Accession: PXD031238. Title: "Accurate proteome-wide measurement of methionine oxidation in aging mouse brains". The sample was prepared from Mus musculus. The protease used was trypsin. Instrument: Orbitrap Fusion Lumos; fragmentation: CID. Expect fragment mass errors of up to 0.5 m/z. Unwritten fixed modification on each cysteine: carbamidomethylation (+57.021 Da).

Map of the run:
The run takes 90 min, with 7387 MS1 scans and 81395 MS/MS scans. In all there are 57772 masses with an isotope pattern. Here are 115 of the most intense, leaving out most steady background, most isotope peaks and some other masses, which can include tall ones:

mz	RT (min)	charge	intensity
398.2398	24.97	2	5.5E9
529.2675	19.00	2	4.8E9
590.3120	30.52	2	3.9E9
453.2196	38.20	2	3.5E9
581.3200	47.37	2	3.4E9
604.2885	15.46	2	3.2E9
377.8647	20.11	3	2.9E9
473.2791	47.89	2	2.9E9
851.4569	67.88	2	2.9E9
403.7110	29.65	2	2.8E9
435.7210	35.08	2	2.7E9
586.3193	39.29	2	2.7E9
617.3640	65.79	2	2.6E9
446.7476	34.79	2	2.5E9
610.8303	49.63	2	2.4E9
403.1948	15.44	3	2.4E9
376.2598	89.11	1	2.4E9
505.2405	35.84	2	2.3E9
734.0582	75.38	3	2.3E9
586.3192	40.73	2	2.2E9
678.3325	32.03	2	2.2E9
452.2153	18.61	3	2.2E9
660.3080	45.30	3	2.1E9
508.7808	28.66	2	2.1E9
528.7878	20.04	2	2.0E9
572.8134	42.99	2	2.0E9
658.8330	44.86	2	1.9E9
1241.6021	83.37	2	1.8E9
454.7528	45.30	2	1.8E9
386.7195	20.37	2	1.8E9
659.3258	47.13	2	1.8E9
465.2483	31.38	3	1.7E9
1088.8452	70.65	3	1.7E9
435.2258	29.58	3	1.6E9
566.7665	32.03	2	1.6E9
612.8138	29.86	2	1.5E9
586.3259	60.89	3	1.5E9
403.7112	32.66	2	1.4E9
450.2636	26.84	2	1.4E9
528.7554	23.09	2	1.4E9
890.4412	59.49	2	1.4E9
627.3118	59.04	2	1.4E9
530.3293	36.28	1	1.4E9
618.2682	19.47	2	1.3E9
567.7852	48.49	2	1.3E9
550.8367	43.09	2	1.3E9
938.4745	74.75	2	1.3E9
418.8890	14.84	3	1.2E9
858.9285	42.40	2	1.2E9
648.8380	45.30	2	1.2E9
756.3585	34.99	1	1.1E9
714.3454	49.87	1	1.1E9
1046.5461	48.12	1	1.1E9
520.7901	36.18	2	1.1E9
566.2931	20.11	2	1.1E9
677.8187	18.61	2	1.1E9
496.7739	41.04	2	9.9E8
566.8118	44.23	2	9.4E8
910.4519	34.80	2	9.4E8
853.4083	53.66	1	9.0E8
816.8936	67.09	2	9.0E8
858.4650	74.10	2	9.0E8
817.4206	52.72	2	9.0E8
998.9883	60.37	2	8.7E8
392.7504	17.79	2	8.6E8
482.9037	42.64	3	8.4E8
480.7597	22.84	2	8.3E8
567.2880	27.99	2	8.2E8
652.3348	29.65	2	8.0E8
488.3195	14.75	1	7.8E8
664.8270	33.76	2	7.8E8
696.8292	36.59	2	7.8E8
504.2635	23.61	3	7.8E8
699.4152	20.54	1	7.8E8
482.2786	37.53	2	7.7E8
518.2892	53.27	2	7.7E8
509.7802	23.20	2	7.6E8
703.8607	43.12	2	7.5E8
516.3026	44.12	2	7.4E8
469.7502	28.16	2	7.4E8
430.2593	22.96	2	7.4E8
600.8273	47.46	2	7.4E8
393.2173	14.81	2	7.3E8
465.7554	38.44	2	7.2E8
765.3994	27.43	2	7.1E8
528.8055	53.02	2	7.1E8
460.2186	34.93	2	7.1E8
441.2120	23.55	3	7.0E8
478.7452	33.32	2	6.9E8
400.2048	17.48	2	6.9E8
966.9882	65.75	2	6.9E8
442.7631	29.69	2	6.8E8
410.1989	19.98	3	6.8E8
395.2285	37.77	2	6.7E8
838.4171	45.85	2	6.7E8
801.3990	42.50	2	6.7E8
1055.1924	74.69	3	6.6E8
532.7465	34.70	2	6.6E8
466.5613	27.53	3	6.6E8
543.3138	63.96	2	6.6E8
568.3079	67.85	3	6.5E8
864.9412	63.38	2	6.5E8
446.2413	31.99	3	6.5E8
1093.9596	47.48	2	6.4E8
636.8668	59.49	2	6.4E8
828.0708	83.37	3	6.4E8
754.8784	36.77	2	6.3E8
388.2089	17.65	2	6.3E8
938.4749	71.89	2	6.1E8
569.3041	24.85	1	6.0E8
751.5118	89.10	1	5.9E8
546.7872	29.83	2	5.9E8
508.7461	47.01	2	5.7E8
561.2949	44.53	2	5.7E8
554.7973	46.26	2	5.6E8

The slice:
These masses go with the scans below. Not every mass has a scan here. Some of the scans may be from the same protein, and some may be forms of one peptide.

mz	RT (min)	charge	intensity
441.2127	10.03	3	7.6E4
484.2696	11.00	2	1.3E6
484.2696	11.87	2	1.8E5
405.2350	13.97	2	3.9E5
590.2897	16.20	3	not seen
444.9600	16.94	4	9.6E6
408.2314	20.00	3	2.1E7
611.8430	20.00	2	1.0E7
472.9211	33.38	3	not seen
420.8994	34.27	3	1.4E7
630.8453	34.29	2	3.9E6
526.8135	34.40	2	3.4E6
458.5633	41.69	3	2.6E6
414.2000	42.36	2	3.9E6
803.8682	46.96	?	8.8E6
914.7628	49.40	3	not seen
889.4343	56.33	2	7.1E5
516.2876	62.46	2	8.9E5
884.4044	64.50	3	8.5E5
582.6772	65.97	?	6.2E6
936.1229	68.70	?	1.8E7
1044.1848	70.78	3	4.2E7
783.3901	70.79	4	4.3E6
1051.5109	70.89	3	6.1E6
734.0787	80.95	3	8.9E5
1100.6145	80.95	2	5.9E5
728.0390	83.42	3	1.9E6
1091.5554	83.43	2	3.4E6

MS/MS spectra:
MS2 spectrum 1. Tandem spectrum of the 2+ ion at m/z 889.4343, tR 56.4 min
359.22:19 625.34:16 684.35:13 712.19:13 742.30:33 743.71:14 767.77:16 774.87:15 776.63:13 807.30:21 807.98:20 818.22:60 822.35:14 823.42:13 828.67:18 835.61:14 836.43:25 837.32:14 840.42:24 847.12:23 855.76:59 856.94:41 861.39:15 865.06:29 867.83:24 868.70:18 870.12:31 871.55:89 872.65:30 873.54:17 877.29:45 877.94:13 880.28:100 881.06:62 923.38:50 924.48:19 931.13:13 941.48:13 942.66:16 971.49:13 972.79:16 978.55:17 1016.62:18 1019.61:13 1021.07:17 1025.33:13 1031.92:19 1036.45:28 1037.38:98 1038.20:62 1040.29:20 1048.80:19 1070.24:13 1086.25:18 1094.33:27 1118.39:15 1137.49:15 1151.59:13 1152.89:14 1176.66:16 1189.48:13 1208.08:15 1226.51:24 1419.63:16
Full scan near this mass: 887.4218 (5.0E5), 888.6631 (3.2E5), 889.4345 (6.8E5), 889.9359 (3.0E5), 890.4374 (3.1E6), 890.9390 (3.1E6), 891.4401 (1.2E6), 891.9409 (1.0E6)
Annotated peaks: y3+ 359.22; b6-H2O+ 625.34; b7+ 742.30; y7+ 836.43; y7+ isotope 837.32; p-H2O++ 880.28; y8+ 923.38; b9+ 942.66; y9+ 1036.45; b13+ 1419.63
Proposed sequence: TGLEELVLSEM(+15.99)NSPSR
Conf.: probable, 90%

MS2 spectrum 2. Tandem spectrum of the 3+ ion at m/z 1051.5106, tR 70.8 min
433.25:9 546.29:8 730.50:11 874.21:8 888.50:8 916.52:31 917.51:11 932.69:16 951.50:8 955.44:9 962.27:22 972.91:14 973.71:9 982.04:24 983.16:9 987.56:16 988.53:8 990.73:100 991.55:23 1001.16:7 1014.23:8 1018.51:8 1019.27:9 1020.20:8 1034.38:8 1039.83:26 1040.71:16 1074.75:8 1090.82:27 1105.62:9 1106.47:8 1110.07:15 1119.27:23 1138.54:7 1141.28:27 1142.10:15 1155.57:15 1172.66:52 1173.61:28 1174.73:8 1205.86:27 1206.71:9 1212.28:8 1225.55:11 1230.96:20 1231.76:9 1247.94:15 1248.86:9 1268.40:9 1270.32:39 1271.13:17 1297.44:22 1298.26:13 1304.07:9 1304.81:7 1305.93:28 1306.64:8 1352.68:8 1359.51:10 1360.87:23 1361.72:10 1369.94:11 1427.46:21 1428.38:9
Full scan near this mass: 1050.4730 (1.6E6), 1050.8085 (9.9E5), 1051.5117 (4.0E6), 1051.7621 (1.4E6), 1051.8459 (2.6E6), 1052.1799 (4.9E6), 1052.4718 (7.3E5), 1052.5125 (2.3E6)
Annotated peaks: y4+ 433.25; y5+ 546.29; y7+ 730.50; y9+ 916.52; y9+ isotope 917.51; b18-H2O++ 932.69; b9-H2O+ 955.44; y19++ 962.27; y10+ 987.56; y10+ isotope 988.53; y20++ 990.73; y22++ 1090.82; b22-H2O++ 1110.07; b22++ 1119.27; b23-H2O++ 1138.54; y23++ 1141.28; b11-H2O+ or y12-NH3+ 1155.57; y12+ 1172.66; y24++ 1205.86; b24++ 1212.28; y25++ 1270.32; b26++ 1304.07; y26++ 1305.93; b27++ or y27-H2O++ 1360.87; y27++ 1369.94; y28++ 1427.46
Proposed sequence: VTVDQAEETTVGQAEEATVGQAGEAILSQAK plus a sodium ion in place of a proton (+21.982 Da), site not determined
Conf.: probable, 90%

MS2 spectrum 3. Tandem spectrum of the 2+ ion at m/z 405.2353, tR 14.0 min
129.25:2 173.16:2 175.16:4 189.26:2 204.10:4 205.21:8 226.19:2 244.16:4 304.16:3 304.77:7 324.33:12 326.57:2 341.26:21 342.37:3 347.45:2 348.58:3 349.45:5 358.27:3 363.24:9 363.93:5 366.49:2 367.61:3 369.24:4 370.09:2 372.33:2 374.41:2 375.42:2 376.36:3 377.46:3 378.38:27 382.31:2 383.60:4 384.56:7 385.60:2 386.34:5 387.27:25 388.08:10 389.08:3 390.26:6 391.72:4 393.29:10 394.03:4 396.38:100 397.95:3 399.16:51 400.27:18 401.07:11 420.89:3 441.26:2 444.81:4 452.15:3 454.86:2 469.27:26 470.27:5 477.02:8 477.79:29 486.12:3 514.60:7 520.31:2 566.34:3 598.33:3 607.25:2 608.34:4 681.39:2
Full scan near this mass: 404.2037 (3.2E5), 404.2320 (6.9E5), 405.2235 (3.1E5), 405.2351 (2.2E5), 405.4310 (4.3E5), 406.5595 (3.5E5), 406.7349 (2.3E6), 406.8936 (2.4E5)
Annotated peaks: b3-NH3+ or y3-NH3+ 324.33; y3+ or b3+ 341.26; p-H2O++ 396.38; y4+ or b4+ 469.27
Proposed sequence: RSPQPPK
Conf.: probable, 90%

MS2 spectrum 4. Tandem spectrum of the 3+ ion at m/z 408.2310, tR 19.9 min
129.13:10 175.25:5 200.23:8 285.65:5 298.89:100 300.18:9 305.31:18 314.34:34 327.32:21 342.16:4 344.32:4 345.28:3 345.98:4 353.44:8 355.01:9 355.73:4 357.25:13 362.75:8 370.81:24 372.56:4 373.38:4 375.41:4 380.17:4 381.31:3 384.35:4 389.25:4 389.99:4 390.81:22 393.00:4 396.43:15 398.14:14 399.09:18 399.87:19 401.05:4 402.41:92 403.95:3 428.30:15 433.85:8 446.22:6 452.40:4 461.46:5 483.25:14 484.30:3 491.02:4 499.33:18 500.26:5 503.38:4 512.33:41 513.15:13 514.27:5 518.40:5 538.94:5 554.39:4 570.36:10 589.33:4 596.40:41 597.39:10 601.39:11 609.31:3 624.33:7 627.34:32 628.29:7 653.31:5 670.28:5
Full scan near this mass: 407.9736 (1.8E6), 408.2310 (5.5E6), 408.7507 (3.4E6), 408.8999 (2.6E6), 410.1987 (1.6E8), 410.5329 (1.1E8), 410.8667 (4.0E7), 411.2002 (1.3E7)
Annotated peaks: y1-H2O+ or b3++ 129.13; b2+ 200.23; b6++ 285.65; y6++ 298.89; b7-H2O++ 305.31; b7++ 314.34; y7++ 327.32; y3+ 357.25; y8++ 370.81; b9++ 398.14; p-H2O+++ 402.41; y4+ 428.30; b5+ 483.25; b5+ isotope 484.30; y5+ 499.33; y5+ isotope 500.26; y11++ 512.33; b6+ 570.36; y6+ 596.40; y6+ isotope 597.39; b7-H2O+ 609.31; b7+ 627.34; b7+ isotope 628.29; y7+ 653.31
Proposed sequence: AKGPESGPAAPLK
Conf.: secure, 99%

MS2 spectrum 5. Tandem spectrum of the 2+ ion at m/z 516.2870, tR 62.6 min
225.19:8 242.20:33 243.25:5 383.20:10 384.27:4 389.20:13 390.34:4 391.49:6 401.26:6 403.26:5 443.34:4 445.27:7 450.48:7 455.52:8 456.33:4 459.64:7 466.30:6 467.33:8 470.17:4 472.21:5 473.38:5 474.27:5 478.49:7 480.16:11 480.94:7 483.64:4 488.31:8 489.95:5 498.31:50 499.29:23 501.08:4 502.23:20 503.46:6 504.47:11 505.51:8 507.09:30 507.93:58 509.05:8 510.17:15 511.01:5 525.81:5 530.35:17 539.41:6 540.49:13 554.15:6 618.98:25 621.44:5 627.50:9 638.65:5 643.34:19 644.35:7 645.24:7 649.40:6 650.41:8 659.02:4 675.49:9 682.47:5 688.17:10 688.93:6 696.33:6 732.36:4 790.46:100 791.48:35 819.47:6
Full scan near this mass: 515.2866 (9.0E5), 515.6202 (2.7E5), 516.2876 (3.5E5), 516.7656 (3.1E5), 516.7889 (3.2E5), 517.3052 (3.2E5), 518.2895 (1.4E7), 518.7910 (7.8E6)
Annotated peaks: b2-NH3+ 225.19; b2+ 242.20; y3+ 383.20; b3+ 389.20; b3+ isotope 390.34; a4+ 474.27; b4+ 502.23; p-H2O++ 507.09; y4+ 530.35; y5+ 643.34; y5+ isotope 644.35; b5+ 649.40; y6+ 790.46; y6+ isotope 791.48
Proposed sequence: LQFLFVQH
Conf.: secure, 98%

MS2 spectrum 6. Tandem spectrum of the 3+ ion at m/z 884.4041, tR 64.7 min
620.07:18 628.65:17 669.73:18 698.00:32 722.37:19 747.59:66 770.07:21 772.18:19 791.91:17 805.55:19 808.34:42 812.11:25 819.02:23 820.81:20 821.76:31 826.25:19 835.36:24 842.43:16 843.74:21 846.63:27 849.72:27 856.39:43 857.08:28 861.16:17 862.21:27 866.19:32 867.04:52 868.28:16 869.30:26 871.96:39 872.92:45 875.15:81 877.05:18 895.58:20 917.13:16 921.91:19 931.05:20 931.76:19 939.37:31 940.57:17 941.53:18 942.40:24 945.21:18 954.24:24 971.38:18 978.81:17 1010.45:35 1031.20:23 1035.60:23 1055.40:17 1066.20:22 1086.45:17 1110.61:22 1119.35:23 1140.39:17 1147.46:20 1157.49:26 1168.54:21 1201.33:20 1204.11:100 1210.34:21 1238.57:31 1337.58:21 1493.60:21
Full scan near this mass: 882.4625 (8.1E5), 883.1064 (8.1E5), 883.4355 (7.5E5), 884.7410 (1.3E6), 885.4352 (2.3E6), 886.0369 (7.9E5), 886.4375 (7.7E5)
Annotated peaks: y11++ 628.65; y15++ 835.36; b15-H2O++ 846.63; y8+ 939.37; y8+ isotope 940.57; y9+ 1010.45; y10+ 1157.49
Proposed sequence: QFLISM(+15.99)ENEQVGVFANDSDFEGR isolated at M+3
Conf.: uncertain, 55%

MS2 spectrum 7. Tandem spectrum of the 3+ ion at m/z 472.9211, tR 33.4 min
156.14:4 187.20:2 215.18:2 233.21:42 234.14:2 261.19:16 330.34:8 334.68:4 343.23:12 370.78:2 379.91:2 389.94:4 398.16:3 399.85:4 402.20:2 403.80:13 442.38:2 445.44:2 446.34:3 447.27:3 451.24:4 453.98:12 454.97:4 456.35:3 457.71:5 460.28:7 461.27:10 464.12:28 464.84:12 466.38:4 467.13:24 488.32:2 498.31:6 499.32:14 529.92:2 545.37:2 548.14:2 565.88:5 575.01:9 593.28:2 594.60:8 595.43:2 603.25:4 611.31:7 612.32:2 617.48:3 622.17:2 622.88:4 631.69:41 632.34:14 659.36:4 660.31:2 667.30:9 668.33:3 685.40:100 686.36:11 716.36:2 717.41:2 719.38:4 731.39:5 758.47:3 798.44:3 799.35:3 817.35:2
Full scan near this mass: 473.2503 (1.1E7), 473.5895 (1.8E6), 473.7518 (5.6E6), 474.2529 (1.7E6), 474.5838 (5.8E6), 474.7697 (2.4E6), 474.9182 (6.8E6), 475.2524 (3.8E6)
Annotated peaks: y1+ 156.14; b7++ 330.34; b8++ 403.80; y12+++ 453.98; b9++ 460.28; p-H2O+++ 467.13; y4+ 498.31; y9++ or b11++ 575.01; y5+ 611.31; y5+ isotope 612.32; b12++ or y11++ 631.69; b7+ 659.36; b7+ isotope 660.31; y6+ 758.47
Proposed sequence: GPGGRPHFLTQLH
Conf.: secure, 99%

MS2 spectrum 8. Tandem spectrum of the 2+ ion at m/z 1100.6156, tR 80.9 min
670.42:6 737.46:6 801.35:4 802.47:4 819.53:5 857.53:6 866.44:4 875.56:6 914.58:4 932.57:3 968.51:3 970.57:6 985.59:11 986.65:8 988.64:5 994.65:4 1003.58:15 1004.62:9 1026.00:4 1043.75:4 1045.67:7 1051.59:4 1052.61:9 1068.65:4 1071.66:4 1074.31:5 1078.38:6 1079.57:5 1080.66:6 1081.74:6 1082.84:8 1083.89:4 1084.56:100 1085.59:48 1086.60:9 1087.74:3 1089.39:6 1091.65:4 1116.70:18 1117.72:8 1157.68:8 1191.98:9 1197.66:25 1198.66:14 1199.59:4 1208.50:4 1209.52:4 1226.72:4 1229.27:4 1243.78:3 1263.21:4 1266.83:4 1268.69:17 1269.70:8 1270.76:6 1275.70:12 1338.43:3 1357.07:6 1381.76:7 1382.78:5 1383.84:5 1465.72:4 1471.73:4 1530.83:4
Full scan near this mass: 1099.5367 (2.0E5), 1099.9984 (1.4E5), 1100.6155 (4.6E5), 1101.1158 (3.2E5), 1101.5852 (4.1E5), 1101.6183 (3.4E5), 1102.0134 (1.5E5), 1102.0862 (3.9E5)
Annotated peaks: y6+ 670.42; b7+ 819.53; b8-H2O+ 914.58; b8+ 932.57; y9-NH3+ 970.57; b9-H2O+ 985.59; b9+ 1003.58; b9+ isotope 1004.62; y10+ 1084.56; y10+ isotope 1085.59; p-H2O++ 1091.65; b10+ 1116.70; b10+ isotope 1117.72; y11+ 1197.66; y11+ isotope 1198.66; y12+ 1268.69; y12+ isotope 1269.70; y13+ 1381.76; y13+ isotope 1382.78; b13-H2O+ 1383.84; b14+ 1530.83
Proposed sequence: LQTYVTLLALPSTEPDGLLR
Conf.: probable, 90%

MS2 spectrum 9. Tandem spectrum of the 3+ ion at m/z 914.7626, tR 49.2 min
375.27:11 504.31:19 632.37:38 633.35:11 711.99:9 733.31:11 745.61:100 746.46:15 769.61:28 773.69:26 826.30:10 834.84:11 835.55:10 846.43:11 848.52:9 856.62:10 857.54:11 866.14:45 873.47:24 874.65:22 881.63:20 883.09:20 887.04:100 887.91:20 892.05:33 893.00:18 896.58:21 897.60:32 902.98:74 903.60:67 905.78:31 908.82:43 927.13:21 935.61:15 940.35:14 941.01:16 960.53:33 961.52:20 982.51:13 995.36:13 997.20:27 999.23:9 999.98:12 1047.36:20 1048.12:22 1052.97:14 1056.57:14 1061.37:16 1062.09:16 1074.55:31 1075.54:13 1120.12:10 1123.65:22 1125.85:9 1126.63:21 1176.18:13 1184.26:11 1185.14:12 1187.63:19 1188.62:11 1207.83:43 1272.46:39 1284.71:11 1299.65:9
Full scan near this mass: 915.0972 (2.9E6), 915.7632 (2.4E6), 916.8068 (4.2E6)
Annotated peaks: y3+ 375.27; y4+ 504.31; y5+ 632.37; y5+ isotope 633.35; b6-NH3+ 733.31; y6+ 745.61; y6+ isotope 746.46; y13++ 773.69; y15++ 866.14; y7+ 873.47; y8+ 960.53; y8+ isotope 961.52; y9-H2O+ 1056.57; y9+ 1074.55; y9+ isotope 1075.54; y10+ 1187.63; y10+ isotope 1188.62; y11-H2O+ 1284.71
Proposed sequence: QAEYEELM(+15.99)GQKDDLNSQLQESLR isolated at M+2
Conf.: favoured, 65%
Competing matches: QAEYEELM(+15.99)GQ(+0.98)KDDLNSQLQESLR isolated at M+1 - outside chance, 10%; QAEYEELM(+15.99)GQKDDLN(+0.98)SQLQESLR isolated at M+1 - outside chance, 10%

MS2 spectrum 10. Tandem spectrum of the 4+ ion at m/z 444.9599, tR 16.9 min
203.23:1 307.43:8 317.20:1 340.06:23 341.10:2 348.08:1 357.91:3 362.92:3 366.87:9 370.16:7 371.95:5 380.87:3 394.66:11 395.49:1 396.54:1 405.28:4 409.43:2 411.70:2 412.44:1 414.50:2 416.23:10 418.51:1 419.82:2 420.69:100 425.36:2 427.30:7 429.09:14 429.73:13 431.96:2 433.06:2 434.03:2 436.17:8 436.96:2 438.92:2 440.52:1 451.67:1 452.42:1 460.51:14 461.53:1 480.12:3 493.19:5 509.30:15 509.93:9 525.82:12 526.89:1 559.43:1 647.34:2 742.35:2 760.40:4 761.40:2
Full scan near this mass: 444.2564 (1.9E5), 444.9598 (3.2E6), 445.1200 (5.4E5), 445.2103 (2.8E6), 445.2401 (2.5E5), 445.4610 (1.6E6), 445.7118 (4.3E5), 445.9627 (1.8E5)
Annotated peaks: y8-H3PO4+++ or y7+++ 307.43; b3+ 340.06; b7++ 380.87; p-H3PO4++++ 420.69; b8++ 429.09; y8-H3PO4++ or y7++ 460.51; y8++ 509.30; y13+++ 525.82; b7-H2O+ 742.35; b7+ 760.40; b7+ isotope 761.40
Proposed sequence: TTHYGSLPQKS(+79.97)QHGR
Conf.: favoured, 80%

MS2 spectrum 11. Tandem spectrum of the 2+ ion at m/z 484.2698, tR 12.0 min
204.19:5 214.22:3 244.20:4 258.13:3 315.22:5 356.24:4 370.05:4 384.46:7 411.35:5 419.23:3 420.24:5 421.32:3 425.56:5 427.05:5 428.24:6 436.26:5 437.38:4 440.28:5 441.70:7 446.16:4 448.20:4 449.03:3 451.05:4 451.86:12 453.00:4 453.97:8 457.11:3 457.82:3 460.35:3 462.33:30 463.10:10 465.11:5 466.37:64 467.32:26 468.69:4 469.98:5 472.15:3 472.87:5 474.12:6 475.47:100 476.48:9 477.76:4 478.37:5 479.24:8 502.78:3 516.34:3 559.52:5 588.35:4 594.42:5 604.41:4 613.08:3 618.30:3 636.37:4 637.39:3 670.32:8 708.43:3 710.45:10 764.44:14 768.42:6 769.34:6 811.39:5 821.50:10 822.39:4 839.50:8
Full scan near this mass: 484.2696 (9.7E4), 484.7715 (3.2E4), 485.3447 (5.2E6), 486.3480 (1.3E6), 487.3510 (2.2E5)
Annotated peaks: y2+ 204.19; b2+ 258.13; y3-NH3+ 315.22; y4+ 419.23; p-H2O++ 475.47; y5+ 516.34; b6-H2O+ 618.30; b6+ 636.37; y7+ 710.45; b7+ 764.44; y8+ 811.39; b8+ 821.50; b8+ isotope 822.39
Proposed sequence: RTPPPSQGK
Conf.: secure, 99%

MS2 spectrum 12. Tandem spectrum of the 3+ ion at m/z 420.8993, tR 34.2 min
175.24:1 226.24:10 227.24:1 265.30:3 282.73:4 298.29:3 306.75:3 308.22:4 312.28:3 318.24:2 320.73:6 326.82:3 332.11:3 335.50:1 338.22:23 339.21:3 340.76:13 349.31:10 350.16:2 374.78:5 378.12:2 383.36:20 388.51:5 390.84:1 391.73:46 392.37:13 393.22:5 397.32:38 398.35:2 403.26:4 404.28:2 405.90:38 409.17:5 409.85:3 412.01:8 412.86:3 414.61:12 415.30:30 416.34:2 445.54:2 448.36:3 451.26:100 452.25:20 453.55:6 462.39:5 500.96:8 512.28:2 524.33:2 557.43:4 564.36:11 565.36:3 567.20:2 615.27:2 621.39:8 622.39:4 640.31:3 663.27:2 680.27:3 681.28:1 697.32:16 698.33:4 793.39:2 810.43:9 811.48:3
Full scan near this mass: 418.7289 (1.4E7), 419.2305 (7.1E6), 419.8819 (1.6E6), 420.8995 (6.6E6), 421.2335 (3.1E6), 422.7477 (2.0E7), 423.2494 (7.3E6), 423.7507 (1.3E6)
Annotated peaks: y3++ 226.24; y4++ 282.73; b5++ 320.73; y2+ 338.22; b6++ 349.31; b7++ 405.90; y3+ 451.26; y3+ isotope 452.25; b8++ 462.39; y8++ 500.96; b4+ 512.28; y9++ 557.43; y4+ 564.36; y4+ isotope 565.36; y5+ 621.39; b5+ 640.31; b6+ 697.32; b6+ isotope 698.33; b7+ 810.43; b7+ isotope 811.48
Proposed sequence: FLHNQGIIYR
Conf.: secure, 99%

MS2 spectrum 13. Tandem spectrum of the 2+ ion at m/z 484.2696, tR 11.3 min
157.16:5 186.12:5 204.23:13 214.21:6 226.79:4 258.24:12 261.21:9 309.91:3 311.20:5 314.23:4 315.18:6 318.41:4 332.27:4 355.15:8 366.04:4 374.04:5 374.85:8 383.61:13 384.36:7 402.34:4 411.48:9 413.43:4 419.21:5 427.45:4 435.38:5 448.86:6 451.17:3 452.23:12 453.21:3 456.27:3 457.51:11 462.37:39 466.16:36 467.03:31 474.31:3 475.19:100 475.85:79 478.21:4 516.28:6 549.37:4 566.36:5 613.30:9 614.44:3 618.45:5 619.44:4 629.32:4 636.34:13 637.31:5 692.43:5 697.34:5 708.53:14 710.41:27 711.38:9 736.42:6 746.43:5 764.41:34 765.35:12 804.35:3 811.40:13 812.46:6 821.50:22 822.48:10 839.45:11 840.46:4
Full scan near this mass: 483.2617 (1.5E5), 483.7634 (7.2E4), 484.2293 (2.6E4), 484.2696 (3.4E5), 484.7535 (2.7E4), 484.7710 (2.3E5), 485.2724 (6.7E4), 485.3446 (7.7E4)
The same precursor as scan 11. Shared peaks include scan 11's b6+, b7+, b8+, y2+, y4+, y5+, y7+ and y8+.
Annotated peaks: y2-H2O+ 186.12; y2+ 204.23; b2+ 258.24; y3-H2O+ 314.23; y3-NH3+ 315.18; y3+ 332.27; b3+ 355.15; b8++ 411.48; y4+ 419.21; b4+ 452.23; b4+ isotope 453.21; p-H2O++ 475.19; y5+ 516.28; b5+ 549.37; y6+ 613.30; y6+ isotope 614.44; b6+ 636.34; b6+ isotope 637.31; y7-H2O+ 692.43; y7+ 710.41; y7+ isotope 711.38; a7+ 736.42; b7-H2O+ 746.43; b7+ 764.41; b7+ isotope 765.35; b8-NH3+ 804.35; y8+ 811.40; y8+ isotope 812.46; b8+ 821.50; b8+ isotope 822.48
Proposed sequence: RTPPPSQGK
Conf.: secure, 99%

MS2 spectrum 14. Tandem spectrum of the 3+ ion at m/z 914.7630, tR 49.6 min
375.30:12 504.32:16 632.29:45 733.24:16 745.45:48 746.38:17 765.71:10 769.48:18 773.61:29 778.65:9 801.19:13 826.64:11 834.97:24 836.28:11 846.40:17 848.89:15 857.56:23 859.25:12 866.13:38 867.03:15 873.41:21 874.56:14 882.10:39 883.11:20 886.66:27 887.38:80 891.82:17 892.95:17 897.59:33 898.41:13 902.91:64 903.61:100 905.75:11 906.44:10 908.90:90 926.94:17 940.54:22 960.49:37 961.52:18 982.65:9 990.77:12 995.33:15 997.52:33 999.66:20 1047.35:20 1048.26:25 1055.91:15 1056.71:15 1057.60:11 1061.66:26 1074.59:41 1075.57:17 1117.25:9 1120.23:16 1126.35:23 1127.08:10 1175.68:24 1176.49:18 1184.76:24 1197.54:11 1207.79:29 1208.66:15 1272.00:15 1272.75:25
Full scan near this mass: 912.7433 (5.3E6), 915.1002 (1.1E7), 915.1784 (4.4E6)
Annotated peaks: y3+ 375.30; y4+ 504.32; y5+ 632.29; b6-NH3+ 733.24; y6+ 745.45; y6+ isotope 746.38; y13++ 773.61; y15++ 866.13; y7+ 873.41; y7+ isotope 874.56; b15-H2O++ 882.10; y8+ 960.49; y8+ isotope 961.52; y9+ 1074.59; y9+ isotope 1075.57
Proposed sequence: QAEYEELM(+15.99)GQKDDLNSQLQESLR isolated at M+2
Conf.: probable, 90%

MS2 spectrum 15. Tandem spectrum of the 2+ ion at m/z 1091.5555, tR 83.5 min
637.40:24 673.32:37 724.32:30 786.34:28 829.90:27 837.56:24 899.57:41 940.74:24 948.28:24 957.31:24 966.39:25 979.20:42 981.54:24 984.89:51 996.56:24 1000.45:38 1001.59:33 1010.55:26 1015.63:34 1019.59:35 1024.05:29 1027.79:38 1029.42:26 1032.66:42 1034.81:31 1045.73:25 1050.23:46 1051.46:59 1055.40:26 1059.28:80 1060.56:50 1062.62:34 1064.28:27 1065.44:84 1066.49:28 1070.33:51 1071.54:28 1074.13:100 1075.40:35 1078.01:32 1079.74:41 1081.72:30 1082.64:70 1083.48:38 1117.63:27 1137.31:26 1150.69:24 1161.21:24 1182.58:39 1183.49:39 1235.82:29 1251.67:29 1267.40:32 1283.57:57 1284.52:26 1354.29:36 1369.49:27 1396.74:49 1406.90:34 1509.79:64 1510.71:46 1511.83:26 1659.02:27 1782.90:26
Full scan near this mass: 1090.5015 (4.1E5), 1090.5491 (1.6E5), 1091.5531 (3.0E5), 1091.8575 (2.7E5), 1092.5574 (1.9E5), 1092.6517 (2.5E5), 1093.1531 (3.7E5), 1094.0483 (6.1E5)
Annotated peaks: y5+ 637.40; y6+ 724.32; y7+ 837.56; y8+ 966.39; p-H2O++ 1081.72; y10+ 1182.58; y11+ 1283.57; y11+ isotope 1284.52; y12+ 1396.74; y13+ 1509.79; y13+ isotope 1510.71
Proposed sequence: M(+15.99)EPIAIIITDTEISEFDVK isolated at M+2
Conf.: probable, 90%

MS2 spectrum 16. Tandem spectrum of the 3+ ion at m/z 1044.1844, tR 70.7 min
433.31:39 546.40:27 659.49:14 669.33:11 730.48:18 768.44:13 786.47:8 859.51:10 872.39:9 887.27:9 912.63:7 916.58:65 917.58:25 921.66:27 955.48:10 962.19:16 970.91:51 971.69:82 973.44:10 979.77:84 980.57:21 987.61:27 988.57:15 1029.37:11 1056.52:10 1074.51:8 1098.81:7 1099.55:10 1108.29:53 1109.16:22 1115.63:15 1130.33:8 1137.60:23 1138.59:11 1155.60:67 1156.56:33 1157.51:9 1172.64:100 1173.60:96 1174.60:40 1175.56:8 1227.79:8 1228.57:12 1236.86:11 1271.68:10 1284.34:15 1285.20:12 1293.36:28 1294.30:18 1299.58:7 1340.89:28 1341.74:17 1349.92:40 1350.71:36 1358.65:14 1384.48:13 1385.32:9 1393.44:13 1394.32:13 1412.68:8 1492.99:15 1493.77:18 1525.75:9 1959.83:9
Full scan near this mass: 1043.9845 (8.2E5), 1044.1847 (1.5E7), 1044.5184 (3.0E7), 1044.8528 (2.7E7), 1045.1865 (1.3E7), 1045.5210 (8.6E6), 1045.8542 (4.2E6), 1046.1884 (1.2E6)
Compared with scan 2, this peptide measures about 21.98 Da lighter. Shared peaks include scan 2's y4+, y5+, y7+, y9+, y10+ and y12+. Shifted by that mass, divided by the ion's charge: scan 2's b22++ to 1108.29, b26++ to 1293.36, y20++ to 979.77, y23++ to 1130.33.
Annotated peaks: y4+ 433.31; y5+ 546.40; y6+ 659.49; y7+ 730.48; y16++ 786.47; y8+ 859.51; b8+ 872.39; y18++ 887.27; y9+ 916.58; y9+ isotope 917.58; b18-H2O++ 921.66; b9-H2O+ 955.48; b9+ 973.44; y20++ 979.77; y10+ 987.61; y10+ isotope 988.57; y21++ 1029.37; b10-H2O+ 1056.52; b10+ 1074.51; b22++ 1108.29; y11+ 1115.63; y23++ 1130.33; b11-H2O+ 1155.60; b11-H2O+ isotope 1156.56; y12+ 1172.64; b25-H2O++ 1227.79; b25++ 1236.86; y13+ 1271.68; b26-H2O++ 1284.34; b26++ 1293.36; b27-H2O++ 1340.89; b27++ 1349.92; b13+ or y27++ 1358.65; b28-H2O++ 1384.48; b28++ 1393.44; b14-NH3+ 1412.68; b30++ 1492.99
Proposed sequence: VTVDQAEETTVGQAEEATVGQAGEAILSQAK
Conf.: secure, 99%

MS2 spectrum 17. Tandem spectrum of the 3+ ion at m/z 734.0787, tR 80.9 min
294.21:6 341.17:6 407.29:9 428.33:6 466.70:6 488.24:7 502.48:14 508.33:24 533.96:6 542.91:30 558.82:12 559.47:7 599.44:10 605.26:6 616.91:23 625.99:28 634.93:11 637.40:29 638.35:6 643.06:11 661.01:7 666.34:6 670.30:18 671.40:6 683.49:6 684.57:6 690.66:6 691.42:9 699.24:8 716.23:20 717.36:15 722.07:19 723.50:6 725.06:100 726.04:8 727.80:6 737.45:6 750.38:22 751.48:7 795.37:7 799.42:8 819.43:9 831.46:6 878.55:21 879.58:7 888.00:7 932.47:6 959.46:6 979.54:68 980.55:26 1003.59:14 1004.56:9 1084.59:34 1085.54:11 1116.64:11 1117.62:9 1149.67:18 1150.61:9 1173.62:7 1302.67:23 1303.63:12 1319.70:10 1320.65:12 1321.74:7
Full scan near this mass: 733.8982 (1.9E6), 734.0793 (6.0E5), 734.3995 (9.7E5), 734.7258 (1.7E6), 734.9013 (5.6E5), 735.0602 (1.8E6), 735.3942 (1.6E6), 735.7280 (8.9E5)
Same neutral mass as scan 8, at another charge and at about the same time. The peaks in common include scan 8's b7+, b8+, b9+, b10+, y6+ and y10+.
Annotated peaks: b4-H2O+ 488.24; b9++ 502.48; y10-H2O++ 533.96; y10++ 542.91; b10++ 558.82; y11++ 599.44; b5+ 605.26; y12-H2O++ 625.99; y12++ 634.93; y6+ 670.30; y6+ isotope 671.40; y13++ 691.42; y7+ 799.42; b7+ 819.43; b8+ 932.47; b9+ 1003.59; b9+ isotope 1004.56; y10+ 1084.59; y10+ isotope 1085.54; b10+ 1116.64; b10+ isotope 1117.62
Proposed sequence: LQTYVTLLALPSTEPDGLLR
Conf.: probable, 90%

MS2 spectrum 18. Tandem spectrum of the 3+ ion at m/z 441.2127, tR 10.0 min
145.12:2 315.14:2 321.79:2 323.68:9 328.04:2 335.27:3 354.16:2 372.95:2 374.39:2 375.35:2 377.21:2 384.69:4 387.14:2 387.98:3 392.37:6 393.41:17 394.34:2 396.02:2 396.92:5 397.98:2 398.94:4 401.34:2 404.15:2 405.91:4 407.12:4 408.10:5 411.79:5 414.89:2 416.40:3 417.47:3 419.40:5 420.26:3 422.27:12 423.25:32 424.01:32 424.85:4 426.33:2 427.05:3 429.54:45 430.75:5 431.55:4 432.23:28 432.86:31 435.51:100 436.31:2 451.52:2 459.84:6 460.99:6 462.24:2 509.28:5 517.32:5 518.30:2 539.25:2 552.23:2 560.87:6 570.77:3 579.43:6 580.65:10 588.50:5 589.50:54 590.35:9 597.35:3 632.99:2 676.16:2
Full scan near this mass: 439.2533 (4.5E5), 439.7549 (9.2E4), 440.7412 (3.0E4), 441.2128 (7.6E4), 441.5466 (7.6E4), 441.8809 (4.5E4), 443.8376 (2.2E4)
Annotated peaks: y6++ 323.68; y11+++ 393.41; y4+ 422.27; p-H2O+++ 435.51; y5+ 509.28; y9++ 517.32; y10++ 560.87; y11-H2O++ or y11-NH3++ 580.65; y11++ 589.50
Proposed sequence: GSGSLHHHSTSSK
Conf.: secure, 99%

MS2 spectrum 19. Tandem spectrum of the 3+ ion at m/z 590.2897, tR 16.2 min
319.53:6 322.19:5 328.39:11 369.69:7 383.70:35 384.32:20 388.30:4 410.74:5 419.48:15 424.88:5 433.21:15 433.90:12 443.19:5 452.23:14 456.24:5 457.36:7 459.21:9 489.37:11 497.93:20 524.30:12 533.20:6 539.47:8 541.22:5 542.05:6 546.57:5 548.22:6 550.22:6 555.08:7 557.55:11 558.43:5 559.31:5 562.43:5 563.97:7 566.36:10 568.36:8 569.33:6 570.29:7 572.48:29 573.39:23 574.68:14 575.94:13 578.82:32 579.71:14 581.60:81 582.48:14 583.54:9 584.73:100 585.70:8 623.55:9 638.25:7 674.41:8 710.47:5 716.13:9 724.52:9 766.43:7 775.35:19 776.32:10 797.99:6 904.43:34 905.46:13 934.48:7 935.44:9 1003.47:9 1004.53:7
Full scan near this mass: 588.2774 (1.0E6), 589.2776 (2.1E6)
Annotated peaks: y2+ 322.19; b6++ 383.70; b7++ 433.21; y3+ 459.21; b8++ 497.93; b4+ 524.30; b9-H2O++ 539.47; b9++ 548.22; y9++ 566.36; y4-NH3+ 570.29; p-H2O+++ 584.73; y10++ 623.55; b5+ 638.25; y5+ 674.41; b12++ 724.52; b6+ 766.43; y6+ 775.35; y6+ isotope 776.32; y7+ 904.43; y7+ isotope 905.46; y8+ 1003.47; y8+ isotope 1004.53
Proposed sequence: RTEHNQVETSQHFR
Conf.: secure, 99%

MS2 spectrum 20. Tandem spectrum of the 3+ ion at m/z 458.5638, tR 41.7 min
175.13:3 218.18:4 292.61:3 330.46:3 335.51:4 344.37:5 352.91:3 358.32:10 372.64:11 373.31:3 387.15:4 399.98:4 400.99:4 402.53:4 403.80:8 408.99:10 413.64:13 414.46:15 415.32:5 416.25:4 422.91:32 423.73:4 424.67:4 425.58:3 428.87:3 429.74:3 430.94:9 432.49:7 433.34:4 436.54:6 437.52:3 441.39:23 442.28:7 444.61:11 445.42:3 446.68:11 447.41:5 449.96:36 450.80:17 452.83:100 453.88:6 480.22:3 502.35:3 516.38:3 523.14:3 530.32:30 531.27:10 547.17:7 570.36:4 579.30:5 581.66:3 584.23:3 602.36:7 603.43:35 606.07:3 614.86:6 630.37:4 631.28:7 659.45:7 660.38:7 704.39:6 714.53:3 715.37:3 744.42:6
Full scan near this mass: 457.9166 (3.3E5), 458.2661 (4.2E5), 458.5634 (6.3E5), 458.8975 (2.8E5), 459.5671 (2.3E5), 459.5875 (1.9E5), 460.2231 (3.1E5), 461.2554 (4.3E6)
Annotated peaks: y2+ 218.18; y4-H2O+ 441.39; y5+ 530.32; y5+ isotope 531.27; y6+ 659.45
Proposed sequence: EHWM(+15.99)LEAQLAK isolated at M+2
Conf.: favoured, 80%

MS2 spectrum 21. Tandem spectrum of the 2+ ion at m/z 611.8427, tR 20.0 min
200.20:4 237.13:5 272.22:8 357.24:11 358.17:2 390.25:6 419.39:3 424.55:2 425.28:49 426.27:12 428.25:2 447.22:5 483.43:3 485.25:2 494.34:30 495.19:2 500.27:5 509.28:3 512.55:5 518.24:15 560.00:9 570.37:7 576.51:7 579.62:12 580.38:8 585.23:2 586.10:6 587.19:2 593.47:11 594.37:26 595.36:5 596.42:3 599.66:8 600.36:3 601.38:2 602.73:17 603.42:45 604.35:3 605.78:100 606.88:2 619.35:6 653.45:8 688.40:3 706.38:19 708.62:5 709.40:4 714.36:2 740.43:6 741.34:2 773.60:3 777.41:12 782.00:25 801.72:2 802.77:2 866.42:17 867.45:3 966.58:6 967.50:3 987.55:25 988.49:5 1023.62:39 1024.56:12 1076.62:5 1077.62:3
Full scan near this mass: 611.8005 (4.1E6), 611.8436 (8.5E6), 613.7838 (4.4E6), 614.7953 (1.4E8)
The same neutral mass as scan 4, in a different charge state and at about the same time. Shared peaks include scan 4's b2+, b5+, b6+, y3+, y4+ and y7+.
Annotated peaks: b2+ 200.20; y3+ 357.24; y3+ isotope 358.17; y4+ 428.25; b5+ 483.43; b6+ 570.37; y12++ 576.51; p-H2O++ 602.73; y7+ 653.45; b8-H2O+ 706.38; y8+ 740.43; y8+ isotope 741.34; b9-H2O+ 777.41; b10+ 866.42; b10+ isotope 867.45; y10+ 966.58; y10+ isotope 967.50; y11+ 1023.62; y11+ isotope 1024.56; b12+ 1076.62; b12+ isotope 1077.62
Proposed sequence: AKGPESGPAAPLK
Conf.: secure, 99%

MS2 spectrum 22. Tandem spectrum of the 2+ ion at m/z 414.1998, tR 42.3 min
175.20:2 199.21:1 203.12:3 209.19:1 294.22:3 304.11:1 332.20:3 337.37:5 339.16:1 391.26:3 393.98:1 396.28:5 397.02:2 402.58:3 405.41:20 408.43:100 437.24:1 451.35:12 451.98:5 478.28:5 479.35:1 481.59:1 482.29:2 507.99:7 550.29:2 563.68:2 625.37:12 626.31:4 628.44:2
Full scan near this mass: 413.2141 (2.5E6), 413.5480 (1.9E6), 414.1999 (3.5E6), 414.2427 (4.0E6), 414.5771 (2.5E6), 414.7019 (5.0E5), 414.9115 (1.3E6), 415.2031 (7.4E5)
Annotated peaks: a2+ 175.20; b2+ 203.12; y2+ 294.22; b3-H2O+ 332.20; y3+ 391.26; p-H2O++ 405.41; b4+ 437.24; y4+ 478.28; y4+ isotope 479.35; y5+ 625.37; y5+ isotope 626.31
Proposed sequence: DSFSPFK
Conf.: secure, 98%

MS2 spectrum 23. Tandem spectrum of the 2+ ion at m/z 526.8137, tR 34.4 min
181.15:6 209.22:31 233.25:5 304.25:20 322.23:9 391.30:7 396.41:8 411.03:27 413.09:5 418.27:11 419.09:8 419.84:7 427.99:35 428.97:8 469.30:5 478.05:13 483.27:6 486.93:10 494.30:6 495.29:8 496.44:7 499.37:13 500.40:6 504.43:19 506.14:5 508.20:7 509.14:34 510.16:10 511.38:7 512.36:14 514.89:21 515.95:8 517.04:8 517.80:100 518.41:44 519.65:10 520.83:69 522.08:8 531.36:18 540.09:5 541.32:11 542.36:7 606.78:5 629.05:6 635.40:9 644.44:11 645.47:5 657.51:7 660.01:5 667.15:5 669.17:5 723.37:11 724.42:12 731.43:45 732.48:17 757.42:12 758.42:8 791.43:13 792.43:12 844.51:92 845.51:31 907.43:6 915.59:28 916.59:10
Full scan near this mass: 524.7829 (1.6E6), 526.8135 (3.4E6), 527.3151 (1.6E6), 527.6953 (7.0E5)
Annotated peaks: a2+ 181.15; b2+ 209.22; b3-H2O+ 304.25; b3+ 322.23; b4-H2O+ 391.30; y4+ 418.27; a5+ 494.30; p-H2O++ 517.80; y5+ 531.36; b6+ 635.40; y6+ 644.44; y6+ isotope 645.47; y7+ 731.43; y7+ isotope 732.48; y8+ 844.51; y8+ isotope 845.51; y9+ 915.59; y9+ isotope 916.59
Proposed sequence: HALSLIATAR
Conf.: secure, 99%

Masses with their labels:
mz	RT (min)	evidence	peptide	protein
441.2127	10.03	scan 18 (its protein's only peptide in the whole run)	GSGSLHHHSTSSK	Ttbk2 (rests on one peptide)
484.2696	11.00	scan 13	RTPPPSQGK	Mbp (or a close relative)
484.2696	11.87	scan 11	RTPPPSQGK	Mbp (or a close relative)
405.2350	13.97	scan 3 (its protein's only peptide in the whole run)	RSPQPPK	Sec14l1 (rests on one peptide)
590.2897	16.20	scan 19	RTEHNQVETSQHFR	a variant or close relative of Tmpo
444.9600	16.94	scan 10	TTHYGSLPQKS(+79.97)QHGR (uncertain)	Mbp (or a close relative), if the peptide is right
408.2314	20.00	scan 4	AKGPESGPAAPLK	Shank2
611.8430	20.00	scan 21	AKGPESGPAAPLK	Shank2
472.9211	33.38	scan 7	GPGGRPHFLTQLH	Prkcg
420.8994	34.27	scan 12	FLHNQGIIYR	Prkcg
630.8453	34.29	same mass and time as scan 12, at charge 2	FLHNQGIIYR	Prkcg
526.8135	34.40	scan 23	HALSLIATAR	Wdr7
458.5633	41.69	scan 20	EHWM(+15.99)LEAQLAK isolated at M+2 (uncertain)	Ppp1r21, if the peptide is right
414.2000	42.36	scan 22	DSFSPFK	Atg2b
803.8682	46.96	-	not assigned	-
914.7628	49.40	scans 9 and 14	QAEYEELM(+15.99)GQKDDLNSQLQESLR isolated at M+2	Gripap1
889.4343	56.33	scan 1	TGLEELVLSEM(+15.99)NSPSR	Gripap1
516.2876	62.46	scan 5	LQFLFVQH	Elfn2
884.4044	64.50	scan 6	QFLISM(+15.99)ENEQVGVFANDSDFEGR isolated at M+3 (uncertain)	Akap5, if the peptide is right
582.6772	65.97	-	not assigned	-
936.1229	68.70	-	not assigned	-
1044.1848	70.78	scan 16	VTVDQAEETTVGQAEEATVGQAGEAILSQAK	Akap5
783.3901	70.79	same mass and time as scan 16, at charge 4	VTVDQAEETTVGQAEEATVGQAGEAILSQAK	Akap5
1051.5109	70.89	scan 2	VTVDQAEETTVGQAEEATVGQAGEAILSQAK, carrying a sodium ion in place of a proton (+21.982 Da) at an undetermined site	Akap5
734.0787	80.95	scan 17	LQTYVTLLALPSTEPDGLLR	Ppp1r21
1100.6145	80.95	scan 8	LQTYVTLLALPSTEPDGLLR	Ppp1r21
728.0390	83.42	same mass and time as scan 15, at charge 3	M(+15.99)EPIAIIITDTEISEFDVK isolated at M+2	Akap5
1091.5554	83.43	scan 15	M(+15.99)EPIAIIITDTEISEFDVK isolated at M+2	Akap5

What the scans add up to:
- Scans 1, 9 and 14: 2 peptides of GRIP1-associated protein 1 (Gripap1, Q8VD04). These scans cover residues 339-361 and 608-623 of its 806 residues.
- Scans 2, 15 and 16: 2 peptides of A-kinase anchor protein 5 (Akap5, D3YVF0). These scans cover residues 394-424 and 653-671 of its 745 residues. Scan 6 may belong here too.
- Scans 7 and 12: 2 peptides of Protein kinase C gamma type (Prkcg, P63318). These scans cover residues 409-421 and 470-479 of its 697 residues.